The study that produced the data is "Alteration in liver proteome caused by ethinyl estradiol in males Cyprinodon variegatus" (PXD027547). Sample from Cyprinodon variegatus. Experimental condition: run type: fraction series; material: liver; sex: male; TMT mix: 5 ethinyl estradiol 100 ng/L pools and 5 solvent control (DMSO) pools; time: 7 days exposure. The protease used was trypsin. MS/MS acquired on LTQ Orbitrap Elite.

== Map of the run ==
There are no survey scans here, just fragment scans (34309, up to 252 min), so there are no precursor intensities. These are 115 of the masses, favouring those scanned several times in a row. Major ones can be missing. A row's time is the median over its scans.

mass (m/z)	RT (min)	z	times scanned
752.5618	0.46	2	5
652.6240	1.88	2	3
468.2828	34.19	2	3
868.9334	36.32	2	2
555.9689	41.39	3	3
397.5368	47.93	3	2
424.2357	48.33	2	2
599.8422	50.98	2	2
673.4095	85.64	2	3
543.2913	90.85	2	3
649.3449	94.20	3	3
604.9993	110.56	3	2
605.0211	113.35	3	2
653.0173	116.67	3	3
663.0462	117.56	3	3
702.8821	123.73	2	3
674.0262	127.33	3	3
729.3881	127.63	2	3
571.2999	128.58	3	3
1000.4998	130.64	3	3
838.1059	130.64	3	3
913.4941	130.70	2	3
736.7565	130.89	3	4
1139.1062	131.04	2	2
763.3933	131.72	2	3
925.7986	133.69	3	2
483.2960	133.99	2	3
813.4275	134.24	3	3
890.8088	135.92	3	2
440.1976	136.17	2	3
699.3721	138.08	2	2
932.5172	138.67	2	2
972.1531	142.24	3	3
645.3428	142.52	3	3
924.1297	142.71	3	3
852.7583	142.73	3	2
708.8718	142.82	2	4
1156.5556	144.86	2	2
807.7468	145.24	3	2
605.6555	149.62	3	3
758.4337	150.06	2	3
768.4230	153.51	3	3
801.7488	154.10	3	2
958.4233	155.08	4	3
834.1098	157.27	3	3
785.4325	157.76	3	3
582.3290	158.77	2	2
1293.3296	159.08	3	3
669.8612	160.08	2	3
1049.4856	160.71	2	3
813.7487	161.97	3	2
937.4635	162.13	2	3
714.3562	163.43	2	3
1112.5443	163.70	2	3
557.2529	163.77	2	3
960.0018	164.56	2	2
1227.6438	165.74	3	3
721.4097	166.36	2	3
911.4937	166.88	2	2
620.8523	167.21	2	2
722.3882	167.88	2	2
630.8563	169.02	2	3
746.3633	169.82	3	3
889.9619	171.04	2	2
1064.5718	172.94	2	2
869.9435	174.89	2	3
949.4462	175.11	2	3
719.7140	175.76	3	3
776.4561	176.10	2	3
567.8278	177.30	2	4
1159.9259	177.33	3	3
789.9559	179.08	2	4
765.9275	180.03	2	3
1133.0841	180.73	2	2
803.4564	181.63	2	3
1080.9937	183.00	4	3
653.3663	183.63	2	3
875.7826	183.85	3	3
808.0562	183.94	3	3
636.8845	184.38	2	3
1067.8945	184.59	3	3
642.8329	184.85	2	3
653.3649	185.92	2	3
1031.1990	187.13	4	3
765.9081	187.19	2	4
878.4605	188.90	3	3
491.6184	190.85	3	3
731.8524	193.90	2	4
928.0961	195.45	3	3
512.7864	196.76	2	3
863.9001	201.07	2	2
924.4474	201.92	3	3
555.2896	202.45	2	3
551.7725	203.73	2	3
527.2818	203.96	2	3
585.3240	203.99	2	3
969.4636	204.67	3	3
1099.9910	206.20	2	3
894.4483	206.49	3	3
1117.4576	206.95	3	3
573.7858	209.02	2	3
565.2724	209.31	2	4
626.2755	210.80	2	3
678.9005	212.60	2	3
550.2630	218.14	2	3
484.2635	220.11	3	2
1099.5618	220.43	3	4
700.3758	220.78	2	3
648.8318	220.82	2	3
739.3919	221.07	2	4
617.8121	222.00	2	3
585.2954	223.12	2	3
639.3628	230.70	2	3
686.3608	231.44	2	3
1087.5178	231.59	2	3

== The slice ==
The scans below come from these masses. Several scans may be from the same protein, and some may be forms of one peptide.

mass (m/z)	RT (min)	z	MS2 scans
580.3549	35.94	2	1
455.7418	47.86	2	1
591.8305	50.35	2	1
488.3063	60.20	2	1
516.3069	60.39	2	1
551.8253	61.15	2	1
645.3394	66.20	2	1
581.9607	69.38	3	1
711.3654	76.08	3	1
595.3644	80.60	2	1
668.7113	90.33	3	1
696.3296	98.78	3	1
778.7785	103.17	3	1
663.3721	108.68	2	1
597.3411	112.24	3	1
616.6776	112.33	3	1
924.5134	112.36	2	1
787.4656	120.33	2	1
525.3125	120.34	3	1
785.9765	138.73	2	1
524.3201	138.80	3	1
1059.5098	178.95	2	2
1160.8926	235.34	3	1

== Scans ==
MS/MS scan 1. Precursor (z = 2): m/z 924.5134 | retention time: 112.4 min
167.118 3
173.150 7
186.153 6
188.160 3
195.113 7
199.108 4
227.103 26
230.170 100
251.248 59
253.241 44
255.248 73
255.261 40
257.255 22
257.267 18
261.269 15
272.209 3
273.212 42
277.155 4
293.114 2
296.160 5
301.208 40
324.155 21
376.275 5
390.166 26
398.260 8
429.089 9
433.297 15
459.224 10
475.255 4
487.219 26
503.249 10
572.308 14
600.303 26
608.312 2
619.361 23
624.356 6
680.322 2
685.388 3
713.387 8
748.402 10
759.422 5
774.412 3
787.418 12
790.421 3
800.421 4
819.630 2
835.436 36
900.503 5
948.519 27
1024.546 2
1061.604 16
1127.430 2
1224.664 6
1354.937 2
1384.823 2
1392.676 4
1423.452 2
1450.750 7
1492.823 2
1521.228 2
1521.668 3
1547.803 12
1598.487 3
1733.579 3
Putative IDs: {"(tmt)-APPEYIISEGEGK(tmt)": "99%"}
Source protein: Sulfurtransferase (A0A3Q2FFJ3)
Peak labels: [(230.170, "cleaved tag"), (273.212, "a1"), (301.208, "b1"), (324.155, "internal PPE"), (376.275, "y1"), (390.166, "internal PEY"), (398.260, "b2"), (433.297, "y2"), (487.219, "internal PPEY"), (503.249, "internal PEYI"), (600.303, "internal PPEYI"), (619.361, "y4"), (624.356, "b4"), (713.387, "internal PPEYII"), (748.402, "y5"), (759.422, "a5"), (774.412, "y12^2"), (787.418, "b5"), (835.436, "y6"), (900.503, "b6"), (948.519, "y7"), (1061.604, "y8"), (1224.664, "y9"), (1450.750, "y11"), (1547.803, "y12")]

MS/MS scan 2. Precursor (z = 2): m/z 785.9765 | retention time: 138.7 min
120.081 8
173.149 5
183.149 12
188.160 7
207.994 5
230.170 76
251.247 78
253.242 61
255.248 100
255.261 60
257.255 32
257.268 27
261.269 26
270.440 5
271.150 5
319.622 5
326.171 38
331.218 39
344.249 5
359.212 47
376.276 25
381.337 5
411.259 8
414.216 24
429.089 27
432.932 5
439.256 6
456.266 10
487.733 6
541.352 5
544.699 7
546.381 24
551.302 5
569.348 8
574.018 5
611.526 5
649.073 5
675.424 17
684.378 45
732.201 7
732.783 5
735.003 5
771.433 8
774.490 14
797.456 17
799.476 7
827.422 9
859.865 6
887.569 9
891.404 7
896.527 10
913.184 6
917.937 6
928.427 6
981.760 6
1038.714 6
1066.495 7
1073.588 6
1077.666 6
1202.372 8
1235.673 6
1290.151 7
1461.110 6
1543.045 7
Putative IDs: {"(tmt)-EPIDIVEGIK(tmt)": "99%"}
Source protein: Succinate--CoA ligase [ADP-forming] subunit beta, mitochondrial (SUCLA2, A0A3Q2DKI6)
Peak labels: [(230.170, "cleaved tag"), (326.171, "internal PID"), (331.218, "a1"), (359.212, "b1"), (376.276, "y1"), (439.256, "internal PIDI"), (456.266, "b2"), (541.352, "a3"), (546.381, "y3"), (569.348, "b3"), (675.424, "y4"), (684.378, "b4"), (774.490, "y5"), (797.456, "b5"), (887.569, "y6"), (896.527, "b6")]

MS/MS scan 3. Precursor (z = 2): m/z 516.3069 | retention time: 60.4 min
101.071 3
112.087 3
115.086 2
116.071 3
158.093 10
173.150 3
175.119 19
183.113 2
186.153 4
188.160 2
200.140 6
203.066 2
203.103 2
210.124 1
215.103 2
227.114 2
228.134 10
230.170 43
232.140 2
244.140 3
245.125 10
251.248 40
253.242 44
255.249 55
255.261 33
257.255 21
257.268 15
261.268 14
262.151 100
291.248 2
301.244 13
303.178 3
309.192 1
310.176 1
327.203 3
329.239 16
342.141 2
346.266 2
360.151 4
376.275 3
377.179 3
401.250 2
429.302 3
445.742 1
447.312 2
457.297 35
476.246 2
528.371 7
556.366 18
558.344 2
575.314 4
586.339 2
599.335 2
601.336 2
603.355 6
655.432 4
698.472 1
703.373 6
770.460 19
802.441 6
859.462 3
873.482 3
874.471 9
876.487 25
Putative IDs: {"(tmt)-VQVVDSR": "99%"}
Source protein: Sulfurtransferase (A0A3Q2FFJ3)
Peak labels: [(101.071, "imm(Q)"), (112.087, "imm(R-NH3)"), (158.093, "y1-NH3"), (175.119, "y1"), (200.140, "internal QV-CO"), (203.066, "internal DS"), (215.103, "internal VD"), (228.134, "internal QV"), (230.170, "cleaved tag"), (244.140, "y2-H2O"), (245.125, "y2-NH3"), (262.151, "y2"), (301.244, "a1"), (327.203, "internal QVV"), (329.239, "b1"), (360.151, "y3-NH3"), (377.179, "y3"), (429.302, "a2"), (457.297, "b2"), (476.246, "y4"), (528.371, "a3"), (556.366, "b3"), (575.314, "y5"), (655.432, "b4"), (703.373, "y6"), (770.460, "b5")]

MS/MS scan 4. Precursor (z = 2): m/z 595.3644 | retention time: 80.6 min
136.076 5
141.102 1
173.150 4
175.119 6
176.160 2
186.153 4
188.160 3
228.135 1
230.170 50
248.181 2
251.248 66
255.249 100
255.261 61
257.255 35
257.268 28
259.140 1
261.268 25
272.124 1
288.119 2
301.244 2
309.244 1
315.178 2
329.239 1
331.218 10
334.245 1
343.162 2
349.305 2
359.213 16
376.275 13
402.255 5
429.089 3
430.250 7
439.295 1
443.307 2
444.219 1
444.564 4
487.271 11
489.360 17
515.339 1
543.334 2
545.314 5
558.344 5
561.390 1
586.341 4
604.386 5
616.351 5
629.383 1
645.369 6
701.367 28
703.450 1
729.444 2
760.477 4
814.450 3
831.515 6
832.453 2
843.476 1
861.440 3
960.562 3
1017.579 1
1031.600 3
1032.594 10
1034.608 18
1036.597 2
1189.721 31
Putative IDs: {"(tmt)-EAGVDLK(tmt)": "99%"}
Source protein: Sulfurtransferase (A0A3Q2FFJ3)
Peak labels: [(228.135, "internal AGV"), (230.170, "cleaved tag"), (272.124, "internal GVD"), (331.218, "a1"), (343.162, "internal AGVD"), (359.213, "b1"), (376.275, "y1"), (402.255, "a2"), (430.250, "b2"), (487.271, "b3"), (489.360, "y2"), (558.344, "a4"), (586.341, "b4"), (604.386, "y3"), (701.367, "b5"), (703.450, "y4"), (760.477, "y5"), (814.450, "b6"), (831.515, "y6"), (1189.721, "prec")]

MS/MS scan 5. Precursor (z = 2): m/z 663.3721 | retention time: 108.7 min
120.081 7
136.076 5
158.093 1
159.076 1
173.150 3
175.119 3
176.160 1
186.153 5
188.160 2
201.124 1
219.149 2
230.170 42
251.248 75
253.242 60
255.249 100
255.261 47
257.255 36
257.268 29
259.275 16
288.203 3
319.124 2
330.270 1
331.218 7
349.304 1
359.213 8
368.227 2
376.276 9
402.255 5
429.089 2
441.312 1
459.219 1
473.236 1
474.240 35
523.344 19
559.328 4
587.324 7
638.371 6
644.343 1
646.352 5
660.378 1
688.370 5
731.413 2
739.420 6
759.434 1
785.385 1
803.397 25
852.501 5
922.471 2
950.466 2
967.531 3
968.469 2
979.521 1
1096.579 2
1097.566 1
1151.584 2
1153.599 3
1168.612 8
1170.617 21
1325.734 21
Putative IDs: {"(tmt)-EDLTDFK(tmt)": "99%"}
Source protein: Phenazine biosynthesis like protein domain containing (A0A3Q2CSM0)
Peak labels: [(120.081, "imm(F)"), (230.170, "cleaved tag"), (331.218, "a1"), (359.213, "b1"), (376.276, "y1"), (474.240, "b2"), (523.344, "y2"), (559.328, "a3"), (587.324, "b3"), (638.371, "y3"), (660.378, "a4"), (688.370, "b4"), (739.420, "y4"), (785.385, "b5-H2O"), (803.397, "b5"), (852.501, "y5"), (922.471, "a6"), (950.466, "b6"), (967.531, "y6"), (1325.734, "prec")]

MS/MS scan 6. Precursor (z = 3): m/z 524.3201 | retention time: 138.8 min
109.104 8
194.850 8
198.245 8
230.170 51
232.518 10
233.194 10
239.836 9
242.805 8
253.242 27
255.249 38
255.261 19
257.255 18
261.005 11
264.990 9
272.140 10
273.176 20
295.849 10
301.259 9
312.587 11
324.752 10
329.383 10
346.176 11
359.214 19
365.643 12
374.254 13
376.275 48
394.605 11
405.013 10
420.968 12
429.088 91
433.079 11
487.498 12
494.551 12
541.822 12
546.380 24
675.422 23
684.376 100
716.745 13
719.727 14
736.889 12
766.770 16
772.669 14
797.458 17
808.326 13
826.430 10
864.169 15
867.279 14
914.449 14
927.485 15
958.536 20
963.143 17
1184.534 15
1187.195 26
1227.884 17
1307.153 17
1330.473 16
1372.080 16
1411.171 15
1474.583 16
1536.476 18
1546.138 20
Same neutral mass as scan 2, at another charge and at about the same time. The peaks in common include scan 2's b1, b4, b5, y1, y3 and y4.
Putative IDs: {"(tmt)-EPIDIVEGIK(tmt)": "99%"}
Source protein: Succinate--CoA ligase [ADP-forming] subunit beta, mitochondrial (SUCLA2, A0A3Q2DKI6)
Peak labels: [(230.170, "cleaved tag"), (359.214, "b1"), (376.275, "y1"), (546.380, "y3"), (675.422, "y4"), (684.376, "b4"), (797.458, "b5")]

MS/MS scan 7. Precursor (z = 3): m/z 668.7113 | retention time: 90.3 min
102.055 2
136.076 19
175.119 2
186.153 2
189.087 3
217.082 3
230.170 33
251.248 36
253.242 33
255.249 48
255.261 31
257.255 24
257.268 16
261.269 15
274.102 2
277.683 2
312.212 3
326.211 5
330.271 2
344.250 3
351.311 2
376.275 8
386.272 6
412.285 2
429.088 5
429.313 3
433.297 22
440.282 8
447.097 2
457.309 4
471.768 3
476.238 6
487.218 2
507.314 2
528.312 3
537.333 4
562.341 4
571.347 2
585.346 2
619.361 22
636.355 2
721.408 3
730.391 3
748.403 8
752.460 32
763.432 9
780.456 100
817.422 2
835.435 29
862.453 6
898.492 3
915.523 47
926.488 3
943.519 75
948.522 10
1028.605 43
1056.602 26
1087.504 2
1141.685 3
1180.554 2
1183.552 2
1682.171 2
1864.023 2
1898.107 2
Against scan 1, the neutral mass is about 156.10 Da heavier. Shared peaks include that scan's y1, y2, y4, y5, y6 and y7. Moved by the same mass: that scan's b1 to 457.309 (b2 here), b4 to 780.456 (b5 here), b5 to 943.519 (b6 here), b6 to 1056.602 (b7 here).
Putative IDs: {"(tmt)-RAPPEYIISEGEGK(tmt)": "99%"}
Source protein: Sulfurtransferase (A0A3Q2FFJ3)
Peak labels: [(102.055, "imm(E)"), (136.076, "imm(Y)"), (189.087, "internal SE-CO"), (217.082, "internal SE"), (230.170, "cleaved tag"), (274.102, "internal SEG"), (277.683, "b3^2"), (326.211, "b4^2"), (376.275, "y1"), (386.272, "b1"), (429.313, "a2"), (433.297, "y2"), (440.282, "b2-NH3"), (457.309, "b2"), (487.218, "internal PPEY"), (537.333, "b3-NH3"), (562.341, "y3"), (585.346, "b8^2"), (619.361, "y4"), (730.391, "y5-H2O"), (748.403, "y5"), (752.460, "a5"), (763.432, "b5-NH3"), (780.456, "b5"), (817.422, "y6-H2O"), (835.435, "y6"), (915.523, "a6"), (926.488, "b6-NH3"), (943.519, "b6"), (948.522, "y7"), (1028.605, "a7"), (1056.602, "b7")]

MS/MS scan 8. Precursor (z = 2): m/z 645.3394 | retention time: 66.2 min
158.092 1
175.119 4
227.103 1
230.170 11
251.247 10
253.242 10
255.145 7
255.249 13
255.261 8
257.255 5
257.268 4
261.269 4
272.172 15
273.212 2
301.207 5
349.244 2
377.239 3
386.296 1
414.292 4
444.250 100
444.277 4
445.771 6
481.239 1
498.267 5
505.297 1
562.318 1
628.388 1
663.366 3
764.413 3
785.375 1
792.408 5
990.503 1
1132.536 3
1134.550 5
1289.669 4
Putative IDs: {"(tmt)-FQGTEPEPR": "99%"}
Source protein: Sulfurtransferase (A0A3Q2FFJ3)
Peak labels: [(158.092, "y1-NH3"), (175.119, "y1"), (230.170, "cleaved tag"), (255.145, "y2-NH3"), (272.172, "y2"), (349.244, "a1"), (377.239, "b1"), (481.239, "y4-NH3"), (498.267, "y4"), (505.297, "b2"), (562.318, "b3"), (663.366, "b4"), (764.413, "a5"), (785.375, "y7"), (792.408, "b5"), (1289.669, "prec")]

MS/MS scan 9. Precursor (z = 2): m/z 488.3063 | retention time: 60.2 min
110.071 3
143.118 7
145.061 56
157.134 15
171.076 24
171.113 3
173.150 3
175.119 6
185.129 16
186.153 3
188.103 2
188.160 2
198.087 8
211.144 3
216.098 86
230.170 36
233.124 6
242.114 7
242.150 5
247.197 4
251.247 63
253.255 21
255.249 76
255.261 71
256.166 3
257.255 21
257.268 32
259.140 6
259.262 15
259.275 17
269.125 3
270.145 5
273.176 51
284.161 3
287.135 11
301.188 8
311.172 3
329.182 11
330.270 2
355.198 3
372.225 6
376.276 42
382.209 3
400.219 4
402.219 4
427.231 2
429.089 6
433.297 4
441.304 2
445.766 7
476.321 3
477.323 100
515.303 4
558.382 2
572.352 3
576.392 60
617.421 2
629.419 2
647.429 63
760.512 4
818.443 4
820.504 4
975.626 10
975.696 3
Putative IDs: {"SGALAVTK(tmt)": "99%"}
Source protein: Phenazine biosynthesis like protein domain containing (A0A3Q2CSM0)
Peak labels: [(143.118, "internal AV-CO"), (145.061, "b2"), (157.134, "internal AL-CO"), (171.113, "internal AV"), (185.129, "internal AL"), (188.103, "a3"), (198.087, "b3-H2O"), (216.098, "b3"), (230.170, "cleaved tag"), (242.150, "internal GAL"), (256.166, "internal ALA"), (301.188, "a4"), (311.172, "b4-H2O"), (329.182, "b4"), (372.225, "a5"), (376.276, "y1"), (382.209, "b5-H2O"), (400.219, "b5"), (477.323, "y2"), (558.382, "y3-H2O"), (576.392, "y3"), (629.419, "y4-H2O"), (647.429, "y4"), (760.512, "y5")]

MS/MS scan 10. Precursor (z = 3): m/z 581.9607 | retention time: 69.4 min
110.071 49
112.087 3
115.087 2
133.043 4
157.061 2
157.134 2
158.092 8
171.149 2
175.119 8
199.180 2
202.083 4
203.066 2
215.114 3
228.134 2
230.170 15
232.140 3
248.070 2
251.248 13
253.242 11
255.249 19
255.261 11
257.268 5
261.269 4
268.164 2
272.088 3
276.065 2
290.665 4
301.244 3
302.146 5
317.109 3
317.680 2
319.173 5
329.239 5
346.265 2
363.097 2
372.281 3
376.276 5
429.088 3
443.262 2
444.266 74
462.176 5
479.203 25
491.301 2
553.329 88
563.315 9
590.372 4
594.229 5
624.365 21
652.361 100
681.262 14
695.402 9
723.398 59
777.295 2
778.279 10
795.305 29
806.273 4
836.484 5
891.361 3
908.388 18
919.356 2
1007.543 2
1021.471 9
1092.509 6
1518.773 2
Putative IDs: {"(tmt)-VDHAALLNSDC(cam)SGR": "99%"}
Source protein: Phenazine biosynthesis like protein domain containing (A0A3Q2CSM0)
Peak labels: [(110.071, "imm(H)"), (112.087, "imm(R-NH3)"), (133.043, "imm(C(cam))"), (158.092, "y1-NH3"), (175.119, "y1"), (202.083, "internal NS"), (203.066, "internal SD"), (215.114, "y2-NH3"), (228.134, "internal LN"), (230.170, "cleaved tag"), (232.140, "y2"), (248.070, "internal C(cam)S"), (276.065, "internal DC(cam)"), (301.244, "a1"), (302.146, "y3-NH3"), (317.109, "internal NSD"), (317.680, "b4-H2O^2"), (319.173, "y3"), (329.239, "b1"), (363.097, "internal SDC(cam)"), (444.266, "b2"), (462.176, "y4-NH3"), (479.203, "y4"), (553.329, "a3"), (563.315, "b3-H2O"), (594.229, "y5"), (624.365, "a4"), (652.361, "b4"), (681.262, "y6"), (695.402, "a5"), (723.398, "b5"), (777.295, "y7-H2O"), (778.279, "y7-NH3"), (795.305, "y7"), (836.484, "b6"), (891.361, "y8-NH3"), (908.388, "y8"), (1021.471, "y9"), (1092.509, "y10")]

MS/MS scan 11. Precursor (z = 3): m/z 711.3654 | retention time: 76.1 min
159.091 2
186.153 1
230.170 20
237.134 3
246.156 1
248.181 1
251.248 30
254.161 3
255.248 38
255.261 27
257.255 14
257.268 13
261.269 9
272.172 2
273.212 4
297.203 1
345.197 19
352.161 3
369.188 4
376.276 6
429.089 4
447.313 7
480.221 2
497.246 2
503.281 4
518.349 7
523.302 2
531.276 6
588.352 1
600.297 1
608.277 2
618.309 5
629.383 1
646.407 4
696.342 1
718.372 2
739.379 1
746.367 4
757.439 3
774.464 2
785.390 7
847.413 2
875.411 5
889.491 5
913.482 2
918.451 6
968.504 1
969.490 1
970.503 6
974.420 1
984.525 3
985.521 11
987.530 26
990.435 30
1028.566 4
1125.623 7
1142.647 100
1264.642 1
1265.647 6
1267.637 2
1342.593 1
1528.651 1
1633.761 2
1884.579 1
Putative IDs: {"(tmt)-DWSQEDPRDQQAAK(tmt)": "99%"}
Source protein: Succinate--CoA ligase [ADP-forming] subunit beta, mitochondrial (SUCLA2, A0A3Q2DKI6)
Peak labels: [(159.091, "imm(W)"), (230.170, "cleaved tag"), (254.161, "internal PR"), (345.197, "b1"), (369.188, "internal DPR"), (376.276, "y1"), (447.313, "y2"), (497.246, "internal PRDQ"), (503.281, "a2"), (518.349, "y3"), (523.302, "y7^2"), (531.276, "b2"), (600.297, "b3-H2O"), (618.309, "b3"), (629.383, "y4-NH3"), (646.407, "y4"), (696.342, "internal PRDQQA"), (718.372, "a4"), (746.367, "b4"), (757.439, "y5-NH3"), (774.464, "y5"), (847.413, "a5"), (875.411, "b5"), (889.491, "y6"), (990.435, "b6"), (1028.566, "y7-NH3"), (1125.623, "y8-NH3"), (1142.647, "y8")]

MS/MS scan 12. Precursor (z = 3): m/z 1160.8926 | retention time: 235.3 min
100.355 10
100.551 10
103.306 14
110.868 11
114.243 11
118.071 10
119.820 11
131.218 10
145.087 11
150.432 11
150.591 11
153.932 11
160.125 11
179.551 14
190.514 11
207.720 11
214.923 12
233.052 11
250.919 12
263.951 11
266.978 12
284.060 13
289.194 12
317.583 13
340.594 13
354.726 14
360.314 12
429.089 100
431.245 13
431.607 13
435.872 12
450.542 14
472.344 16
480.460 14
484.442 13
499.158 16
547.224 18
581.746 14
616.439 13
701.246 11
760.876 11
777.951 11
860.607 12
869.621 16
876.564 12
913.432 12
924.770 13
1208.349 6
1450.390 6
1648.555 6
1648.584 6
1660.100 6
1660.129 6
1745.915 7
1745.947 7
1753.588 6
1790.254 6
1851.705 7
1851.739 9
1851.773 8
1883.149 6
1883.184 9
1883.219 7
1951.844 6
Putative IDs: no peptide assigned

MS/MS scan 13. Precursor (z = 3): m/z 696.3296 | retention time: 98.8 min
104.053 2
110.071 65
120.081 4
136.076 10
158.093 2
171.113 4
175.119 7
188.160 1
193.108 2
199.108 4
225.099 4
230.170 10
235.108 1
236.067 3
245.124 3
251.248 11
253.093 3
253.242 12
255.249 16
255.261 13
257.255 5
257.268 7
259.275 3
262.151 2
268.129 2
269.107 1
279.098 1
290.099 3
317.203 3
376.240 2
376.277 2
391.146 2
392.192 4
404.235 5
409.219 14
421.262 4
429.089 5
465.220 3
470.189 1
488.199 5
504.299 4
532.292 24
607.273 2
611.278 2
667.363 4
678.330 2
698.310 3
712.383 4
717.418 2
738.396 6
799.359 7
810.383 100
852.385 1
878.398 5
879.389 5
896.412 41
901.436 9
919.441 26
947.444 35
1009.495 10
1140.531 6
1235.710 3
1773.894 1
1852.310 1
Putative IDs: {"(tmt)-SSQYDHMLPTSSDFSR": "99%"}
Source protein: Sulfurtransferase (A0A3Q2FFJ3)
Peak labels: [(104.053, "imm(M)"), (110.071, "imm(H)"), (120.081, "imm(F)"), (136.076, "imm(Y)"), (158.093, "y1-NH3"), (171.113, "internal PT-CO"), (175.119, "y1"), (199.108, "internal PT"), (225.099, "internal DH-CO"), (230.170, "cleaved tag"), (235.108, "internal FS"), (245.124, "y2-NH3"), (253.093, "internal DH"), (262.151, "y2"), (269.107, "internal HM"), (279.098, "internal YD"), (290.099, "internal SSD"), (317.203, "b1"), (376.240, "a2"), (391.146, "internal TSSD"), (392.192, "y3-NH3"), (404.235, "b2"), (409.219, "y3"), (465.220, "b6-H2O^2"), (488.199, "internal PTSSD"), (504.299, "a3"), (532.292, "b3"), (611.278, "y5"), (678.330, "b4-NH3"), (698.310, "y6"), (799.359, "y7"), (810.383, "b5"), (878.398, "y8-H2O"), (879.389, "y8-NH3"), (896.412, "y8"), (919.441, "a6"), (947.444, "b6"), (1009.495, "y9"), (1140.531, "y10")]

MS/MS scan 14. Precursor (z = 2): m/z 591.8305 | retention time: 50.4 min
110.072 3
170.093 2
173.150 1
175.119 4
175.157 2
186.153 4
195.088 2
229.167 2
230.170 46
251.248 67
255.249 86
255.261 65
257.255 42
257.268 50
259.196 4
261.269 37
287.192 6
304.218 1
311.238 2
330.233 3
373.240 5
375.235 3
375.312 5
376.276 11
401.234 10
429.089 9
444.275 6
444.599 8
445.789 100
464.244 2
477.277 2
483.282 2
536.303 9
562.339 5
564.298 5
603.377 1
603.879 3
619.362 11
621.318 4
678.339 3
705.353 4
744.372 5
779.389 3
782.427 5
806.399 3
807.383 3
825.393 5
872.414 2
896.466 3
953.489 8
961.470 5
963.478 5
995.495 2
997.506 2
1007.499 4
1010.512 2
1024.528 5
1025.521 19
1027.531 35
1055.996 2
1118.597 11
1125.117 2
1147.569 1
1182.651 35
Putative IDs: {"(tmt)-GNYGGEK(tmt)": "90%"}
Source protein: Solute carrier family 35 member B1 (A0A3Q2G6P3)
Peak labels: [(230.170, "cleaved tag"), (259.196, "a1"), (287.192, "b1"), (373.240, "a2"), (376.276, "y1"), (401.234, "b2"), (536.303, "a3"), (562.339, "y3"), (564.298, "b3"), (619.362, "y4"), (621.318, "b4"), (678.339, "b5"), (779.389, "a6"), (782.427, "y5"), (807.383, "b6"), (896.466, "y6"), (1182.651, "prec")]

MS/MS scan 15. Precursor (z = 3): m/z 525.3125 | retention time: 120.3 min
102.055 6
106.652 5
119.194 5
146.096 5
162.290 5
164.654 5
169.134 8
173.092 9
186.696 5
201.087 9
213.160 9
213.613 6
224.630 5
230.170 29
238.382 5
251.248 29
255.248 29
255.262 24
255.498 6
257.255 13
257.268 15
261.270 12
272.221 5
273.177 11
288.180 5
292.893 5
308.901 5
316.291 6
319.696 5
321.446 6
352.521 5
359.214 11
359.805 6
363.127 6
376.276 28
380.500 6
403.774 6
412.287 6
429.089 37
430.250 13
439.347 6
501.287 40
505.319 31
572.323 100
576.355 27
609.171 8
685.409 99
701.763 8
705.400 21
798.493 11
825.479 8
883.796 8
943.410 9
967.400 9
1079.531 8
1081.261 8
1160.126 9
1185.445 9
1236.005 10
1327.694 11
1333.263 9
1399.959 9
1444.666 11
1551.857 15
Putative IDs: {"(tmt)-EAAALIAEAEK(tmt)": "99%"}
Source protein: N-ethylmaleimide-sensitive factor attachment protein, alpha b (A0A3Q2G9D7)
Peak labels: [(102.055, "imm(E)"), (173.092, "internal AE-CO"), (201.087, "internal AE"), (230.170, "cleaved tag"), (359.214, "b1"), (376.276, "y1"), (430.250, "b2"), (501.287, "b3"), (505.319, "y2"), (572.323, "b4"), (576.355, "y3"), (685.409, "b5"), (705.400, "y4"), (798.493, "b6")]

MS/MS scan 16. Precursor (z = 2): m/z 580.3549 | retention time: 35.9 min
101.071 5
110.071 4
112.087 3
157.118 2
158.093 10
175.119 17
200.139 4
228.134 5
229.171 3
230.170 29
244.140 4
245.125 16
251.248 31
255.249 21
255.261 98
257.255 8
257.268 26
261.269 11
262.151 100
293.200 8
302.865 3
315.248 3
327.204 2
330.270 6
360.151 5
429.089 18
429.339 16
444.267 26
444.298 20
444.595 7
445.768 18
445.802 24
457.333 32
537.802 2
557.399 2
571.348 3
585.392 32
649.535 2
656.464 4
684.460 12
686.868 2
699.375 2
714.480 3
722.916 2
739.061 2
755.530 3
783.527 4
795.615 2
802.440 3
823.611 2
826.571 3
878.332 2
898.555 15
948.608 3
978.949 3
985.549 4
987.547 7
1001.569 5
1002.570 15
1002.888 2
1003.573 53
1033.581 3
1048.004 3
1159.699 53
Compared with scan 3, the neutral mass is about 128.10 Da heavier. Shared peaks include that scan's y1 and y2. Shifted by that mass: that scan's b1 to 457.333 (b2 here), b2 to 585.392 (b3 here), b3 to 684.460 (b4 here), b4 to 783.527 (b5 here), b5 to 898.555 (b6 here).
Putative IDs: {"K(tmt)VQVVDSR": "85%", "(tmt)-KVQVVDSR": "5%"}
These differ only in where the modification sits.
Source protein: Sulfurtransferase (A0A3Q2FFJ3)
Peak labels, assuming the first: [(101.071, "imm(Q)"), (112.087, "imm(R-NH3)"), (158.093, "y1-NH3"), (175.119, "y1"), (230.170, "cleaved tag"), (244.140, "y2-H2O"), (245.125, "y2-NH3"), (262.151, "y2"), (327.204, "internal VQV"), (330.270, "a1"), (360.151, "y3-NH3"), (429.339, "a2"), (457.333, "b2"), (557.399, "a3"), (571.348, "prec-H2O^2"), (585.392, "b3"), (656.464, "a4"), (684.460, "b4"), (755.530, "a5"), (783.527, "b5"), (802.440, "y7"), (898.555, "b6"), (1159.699, "prec")]

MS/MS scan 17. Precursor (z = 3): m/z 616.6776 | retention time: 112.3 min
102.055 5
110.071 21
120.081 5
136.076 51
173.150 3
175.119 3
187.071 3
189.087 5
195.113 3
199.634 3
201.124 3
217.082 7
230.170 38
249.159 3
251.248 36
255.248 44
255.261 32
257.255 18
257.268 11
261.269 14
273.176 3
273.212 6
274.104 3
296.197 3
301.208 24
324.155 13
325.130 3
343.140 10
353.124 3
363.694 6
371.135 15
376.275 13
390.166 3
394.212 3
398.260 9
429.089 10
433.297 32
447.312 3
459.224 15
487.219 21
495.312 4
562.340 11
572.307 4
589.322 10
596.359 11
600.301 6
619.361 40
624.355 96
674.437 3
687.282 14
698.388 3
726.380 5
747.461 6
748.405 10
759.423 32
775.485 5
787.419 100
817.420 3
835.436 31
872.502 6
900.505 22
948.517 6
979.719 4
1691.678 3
Same neutral mass as scan 1, at another charge and at about the same time. The peaks in common include scan 1's b5, b6, y1, y2, y4, y5, y6 and y7.
Putative IDs: {"(tmt)-APPEYIISEGEGK(tmt)": "99%"}
Source protein: Sulfurtransferase (A0A3Q2FFJ3)
Peak labels: [(102.055, "imm(E)"), (136.076, "imm(Y)"), (187.071, "internal EG"), (189.087, "internal SE-CO"), (195.113, "internal PP"), (201.124, "internal IS"), (217.082, "internal SE"), (230.170, "cleaved tag"), (273.212, "a1"), (274.104, "internal SEG"), (301.208, "b1"), (324.155, "internal PPE"), (376.275, "y1"), (390.166, "internal PEY"), (398.260, "b2"), (433.297, "y2"), (487.219, "internal PPEY"), (495.312, "b3"), (562.340, "y3"), (596.359, "a4"), (600.301, "internal PPEYI"), (619.361, "y4"), (624.355, "b4"), (748.405, "y5"), (759.423, "a5"), (787.419, "b5"), (817.420, "y6-H2O"), (835.436, "y6"), (872.502, "a6"), (900.505, "b6"), (948.517, "y7")]

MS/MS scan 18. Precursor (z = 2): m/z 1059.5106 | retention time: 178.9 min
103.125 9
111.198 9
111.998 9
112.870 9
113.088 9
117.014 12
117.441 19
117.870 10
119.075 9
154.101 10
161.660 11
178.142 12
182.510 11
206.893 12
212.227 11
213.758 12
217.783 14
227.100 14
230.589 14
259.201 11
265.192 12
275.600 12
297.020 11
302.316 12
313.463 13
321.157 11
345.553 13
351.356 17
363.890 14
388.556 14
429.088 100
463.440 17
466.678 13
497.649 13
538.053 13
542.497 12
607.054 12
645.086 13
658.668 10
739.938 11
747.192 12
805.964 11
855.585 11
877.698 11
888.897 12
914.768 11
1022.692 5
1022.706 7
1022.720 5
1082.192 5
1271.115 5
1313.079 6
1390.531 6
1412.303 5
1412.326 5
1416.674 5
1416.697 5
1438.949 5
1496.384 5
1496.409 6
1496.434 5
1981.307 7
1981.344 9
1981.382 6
Putative IDs: not identified

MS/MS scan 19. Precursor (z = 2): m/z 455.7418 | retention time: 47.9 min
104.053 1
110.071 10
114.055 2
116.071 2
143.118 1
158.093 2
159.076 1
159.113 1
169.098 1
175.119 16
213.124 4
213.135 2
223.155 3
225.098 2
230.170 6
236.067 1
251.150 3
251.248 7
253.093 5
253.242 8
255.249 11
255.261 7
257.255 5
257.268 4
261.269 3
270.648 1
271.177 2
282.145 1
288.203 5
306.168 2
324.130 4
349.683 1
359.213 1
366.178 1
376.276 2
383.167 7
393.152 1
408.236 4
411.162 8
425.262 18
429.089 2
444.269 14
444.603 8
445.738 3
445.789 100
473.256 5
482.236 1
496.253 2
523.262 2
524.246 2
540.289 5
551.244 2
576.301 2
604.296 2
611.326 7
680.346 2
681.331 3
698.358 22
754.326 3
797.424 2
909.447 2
Putative IDs: {"(ac)-AVSADHIR": "99%"}
Source protein: BolA-like protein 2 (A0A3Q2CNR1)
Peak labels: [(110.071, "imm(H)"), (114.055, "b1"), (158.093, "y1-NH3"), (175.119, "y1"), (213.124, "b2"), (270.648, "y4^2"), (271.177, "y2-NH3"), (282.145, "b3-H2O"), (288.203, "y2"), (306.168, "y5^2"), (324.130, "internal ADH"), (349.683, "y6^2"), (366.178, "internal DHI"), (408.236, "y3-NH3"), (411.162, "internal SADH"), (425.262, "y3"), (523.262, "y4-NH3"), (540.289, "y4"), (611.326, "y5"), (680.346, "y6-H2O"), (681.331, "y6-NH3"), (698.358, "y6"), (797.424, "y7")]

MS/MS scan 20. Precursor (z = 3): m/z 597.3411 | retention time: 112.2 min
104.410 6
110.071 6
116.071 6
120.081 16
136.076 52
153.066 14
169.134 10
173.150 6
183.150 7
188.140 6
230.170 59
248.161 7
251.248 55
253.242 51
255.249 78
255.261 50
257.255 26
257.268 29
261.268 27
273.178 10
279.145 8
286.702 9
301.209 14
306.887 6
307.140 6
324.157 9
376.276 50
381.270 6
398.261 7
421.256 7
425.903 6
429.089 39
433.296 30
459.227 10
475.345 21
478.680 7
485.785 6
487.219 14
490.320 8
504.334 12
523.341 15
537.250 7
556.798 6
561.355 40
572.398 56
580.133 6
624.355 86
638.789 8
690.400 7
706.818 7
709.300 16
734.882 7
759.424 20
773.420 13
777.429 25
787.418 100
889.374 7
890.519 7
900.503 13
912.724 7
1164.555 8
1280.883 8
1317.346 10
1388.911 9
Putative IDs: {"(tmt)-APPEYIISEGAGK(tmt)": "99%"}
Source protein: a variant or close relative of Sulfurtransferase (A0A3Q2FFJ3)
Peak labels: [(136.076, "imm(Y)"), (230.170, "cleaved tag"), (301.209, "b1"), (324.157, "internal PPE"), (376.276, "y1"), (398.261, "b2"), (433.296, "y2"), (487.219, "internal PPEY"), (504.334, "y3"), (561.355, "y4"), (624.355, "b4"), (690.400, "y5"), (759.424, "y6-H2O"), (777.429, "y6"), (787.418, "b5"), (890.519, "y7"), (900.503, "b6")]

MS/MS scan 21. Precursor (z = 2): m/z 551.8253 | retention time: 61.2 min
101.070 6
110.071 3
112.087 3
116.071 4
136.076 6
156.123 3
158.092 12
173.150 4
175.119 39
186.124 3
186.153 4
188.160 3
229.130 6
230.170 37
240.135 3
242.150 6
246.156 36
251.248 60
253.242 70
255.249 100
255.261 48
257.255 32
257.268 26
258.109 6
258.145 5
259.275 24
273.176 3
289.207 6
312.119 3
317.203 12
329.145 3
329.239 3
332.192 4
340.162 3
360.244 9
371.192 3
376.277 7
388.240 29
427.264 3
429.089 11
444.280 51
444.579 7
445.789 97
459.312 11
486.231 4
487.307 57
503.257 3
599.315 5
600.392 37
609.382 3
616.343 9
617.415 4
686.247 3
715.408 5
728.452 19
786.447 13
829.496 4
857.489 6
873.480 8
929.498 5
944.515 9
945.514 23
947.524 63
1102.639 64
Putative IDs: {"(tmt)-SAVLAAGER": "80%"}
Source protein: Zinc finger protein (A0A3Q2E585), if the peptide is right
Peak labels: [(112.087, "imm(R-NH3)"), (158.092, "y1-NH3"), (175.119, "y1"), (230.170, "cleaved tag"), (258.109, "internal AGE"), (289.207, "a1"), (317.203, "b1"), (329.145, "internal AAGE"), (360.244, "a2"), (388.240, "b2"), (459.312, "a3"), (486.231, "y5-NH3"), (487.307, "b3"), (503.257, "y5"), (599.315, "y6-NH3"), (600.392, "b4"), (616.343, "y6"), (715.408, "y7"), (786.447, "y8"), (1102.639, "prec")]

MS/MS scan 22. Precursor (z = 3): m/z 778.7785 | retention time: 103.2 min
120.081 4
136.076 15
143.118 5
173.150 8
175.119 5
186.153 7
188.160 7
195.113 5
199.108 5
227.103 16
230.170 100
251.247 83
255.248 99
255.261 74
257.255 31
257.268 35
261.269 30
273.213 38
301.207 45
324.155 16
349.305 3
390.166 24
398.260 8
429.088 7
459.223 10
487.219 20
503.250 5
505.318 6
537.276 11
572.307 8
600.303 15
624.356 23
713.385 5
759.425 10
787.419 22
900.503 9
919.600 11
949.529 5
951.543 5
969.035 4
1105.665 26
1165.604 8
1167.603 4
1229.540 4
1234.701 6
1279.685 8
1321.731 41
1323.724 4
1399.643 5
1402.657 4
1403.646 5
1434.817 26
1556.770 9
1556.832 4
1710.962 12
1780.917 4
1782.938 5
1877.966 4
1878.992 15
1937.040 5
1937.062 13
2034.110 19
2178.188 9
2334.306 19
Against scan 1, this peptide measures about 486.30 Da heavier. Shared peaks include scan 1's b1, b2, b4, b5 and b6. Shifted by that mass: that scan's y2 to 919.600 (y4 here), y4 to 1105.665 (y6 here), y5 to 1234.701 (y7 here), y6 to 1321.731 (y8 here), y7 to 1434.817 (y9 here).
Putative IDs: {"(tmt)-APPEYIISEGEGK(tmt)K(tmt)E": "99%"}
Source protein: Sulfurtransferase (A0A3Q2FFJ3)
Peak labels: [(136.076, "imm(Y)"), (230.170, "cleaved tag"), (273.213, "a1"), (301.207, "b1"), (324.155, "internal PPE"), (390.166, "internal PEY"), (398.260, "b2"), (487.219, "internal PPEY"), (503.250, "internal PEYI"), (505.318, "y2"), (600.303, "internal PPEYI"), (624.356, "b4"), (713.385, "internal PPEYII"), (759.425, "a5"), (787.419, "b5"), (900.503, "b6"), (919.600, "y4"), (969.035, "y13^2"), (1105.665, "y6"), (1234.701, "y7"), (1321.731, "y8"), (1434.817, "y9"), (1710.962, "y11"), (1937.062, "y13"), (2034.110, "y14"), (2334.306, "prec")]

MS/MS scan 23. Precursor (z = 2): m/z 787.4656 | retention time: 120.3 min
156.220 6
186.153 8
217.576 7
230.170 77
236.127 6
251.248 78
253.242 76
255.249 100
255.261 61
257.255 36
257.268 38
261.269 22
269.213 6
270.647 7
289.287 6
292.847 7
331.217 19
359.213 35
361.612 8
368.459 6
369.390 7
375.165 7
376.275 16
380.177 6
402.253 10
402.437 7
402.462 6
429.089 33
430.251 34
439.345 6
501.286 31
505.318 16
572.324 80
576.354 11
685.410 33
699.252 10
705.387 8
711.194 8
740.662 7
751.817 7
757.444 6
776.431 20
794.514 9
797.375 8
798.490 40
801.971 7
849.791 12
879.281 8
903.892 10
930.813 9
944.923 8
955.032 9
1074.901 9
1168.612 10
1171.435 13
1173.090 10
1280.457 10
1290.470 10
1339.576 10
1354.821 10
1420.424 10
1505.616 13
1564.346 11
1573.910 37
The same neutral mass as scan 15, in a different charge state and at about the same time. Recurring here: that scan's b3, b4, b5, b6, y1, y2, y3 and y4.
Putative IDs: {"(tmt)-EAAALIAEAEK(tmt)": "99%"}
Source protein: N-ethylmaleimide-sensitive factor attachment protein, alpha b (A0A3Q2G9D7)
Peak labels: [(230.170, "cleaved tag"), (331.217, "a1"), (359.213, "b1"), (376.275, "y1"), (402.253, "a2"), (430.251, "b2"), (501.286, "b3"), (505.318, "y2"), (572.324, "b4"), (576.354, "y3"), (685.410, "b5"), (705.387, "y4"), (776.431, "y5"), (798.490, "b6"), (1573.910, "prec")]

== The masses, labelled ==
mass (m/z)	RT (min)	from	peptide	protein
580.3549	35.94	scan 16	K(tmt)VQVVDSR (site uncertain)	Sulfurtransferase (A0A3Q2FFJ3)
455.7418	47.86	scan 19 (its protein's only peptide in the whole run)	(ac)-AVSADHIR	BolA-like protein 2 (A0A3Q2CNR1) (rests on one peptide)
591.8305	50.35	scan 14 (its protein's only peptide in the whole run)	(tmt)-GNYGGEK(tmt)	Solute carrier family 35 member B1 (A0A3Q2G6P3) (rests on one peptide)
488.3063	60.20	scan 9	SGALAVTK(tmt)	Phenazine biosynthesis like protein domain containing (A0A3Q2CSM0)
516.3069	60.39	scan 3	(tmt)-VQVVDSR	Sulfurtransferase (A0A3Q2FFJ3)
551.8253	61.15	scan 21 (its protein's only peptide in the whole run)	(tmt)-SAVLAAGER (uncertain)	Zinc finger protein (A0A3Q2E585), if the peptide is right (rests on one peptide)
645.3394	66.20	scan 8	(tmt)-FQGTEPEPR	Sulfurtransferase (A0A3Q2FFJ3)
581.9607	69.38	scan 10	(tmt)-VDHAALLNSDC(cam)SGR	Phenazine biosynthesis like protein domain containing (A0A3Q2CSM0)
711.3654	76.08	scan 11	(tmt)-DWSQEDPRDQQAAK(tmt)	SUCLA2
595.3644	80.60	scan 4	(tmt)-EAGVDLK(tmt)	Sulfurtransferase (A0A3Q2FFJ3)
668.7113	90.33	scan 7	(tmt)-RAPPEYIISEGEGK(tmt)	Sulfurtransferase (A0A3Q2FFJ3)
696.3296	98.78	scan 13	(tmt)-SSQYDHMLPTSSDFSR	Sulfurtransferase (A0A3Q2FFJ3)
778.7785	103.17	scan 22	(tmt)-APPEYIISEGEGK(tmt)K(tmt)E	Sulfurtransferase (A0A3Q2FFJ3)
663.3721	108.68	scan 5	(tmt)-EDLTDFK(tmt)	Phenazine biosynthesis like protein domain containing (A0A3Q2CSM0)
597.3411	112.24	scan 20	(tmt)-APPEYIISEGAGK(tmt)	a variant or close relative of Sulfurtransferase (A0A3Q2FFJ3)
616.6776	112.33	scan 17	(tmt)-APPEYIISEGEGK(tmt)	Sulfurtransferase (A0A3Q2FFJ3)
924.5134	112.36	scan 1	(tmt)-APPEYIISEGEGK(tmt)	Sulfurtransferase (A0A3Q2FFJ3)
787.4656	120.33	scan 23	(tmt)-EAAALIAEAEK(tmt)	N-ethylmaleimide-sensitive factor attachment protein, alpha b (A0A3Q2G9D7)
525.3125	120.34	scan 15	(tmt)-EAAALIAEAEK(tmt)	N-ethylmaleimide-sensitive factor attachment protein, alpha b (A0A3Q2G9D7)
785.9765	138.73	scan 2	(tmt)-EPIDIVEGIK(tmt)	SUCLA2
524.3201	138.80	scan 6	(tmt)-EPIDIVEGIK(tmt)	SUCLA2
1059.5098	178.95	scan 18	unlabelled	-
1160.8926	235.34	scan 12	unlabelled	-

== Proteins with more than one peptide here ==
- Scans 1, 3, 4, 7, 8, 13, 16, 17, 20 and 22: 9 peptides of Sulfurtransferase (A0A3Q2FFJ3) or of its close relatives.
- Scans 2, 6 and 11: 2 peptides of Succinate--CoA ligase [ADP-forming] subunit beta, mitochondrial (SUCLA2, A0A3Q2DKI6). These scans cover residues 209-218 and 296-309 of its 466 residues.
- Scans 5, 9 and 10: 3 peptides of Phenazine biosynthesis like protein domain containing (A0A3Q2CSM0). These scans cover residues 107-114, 131-137 and 179-192 of its 287 residues.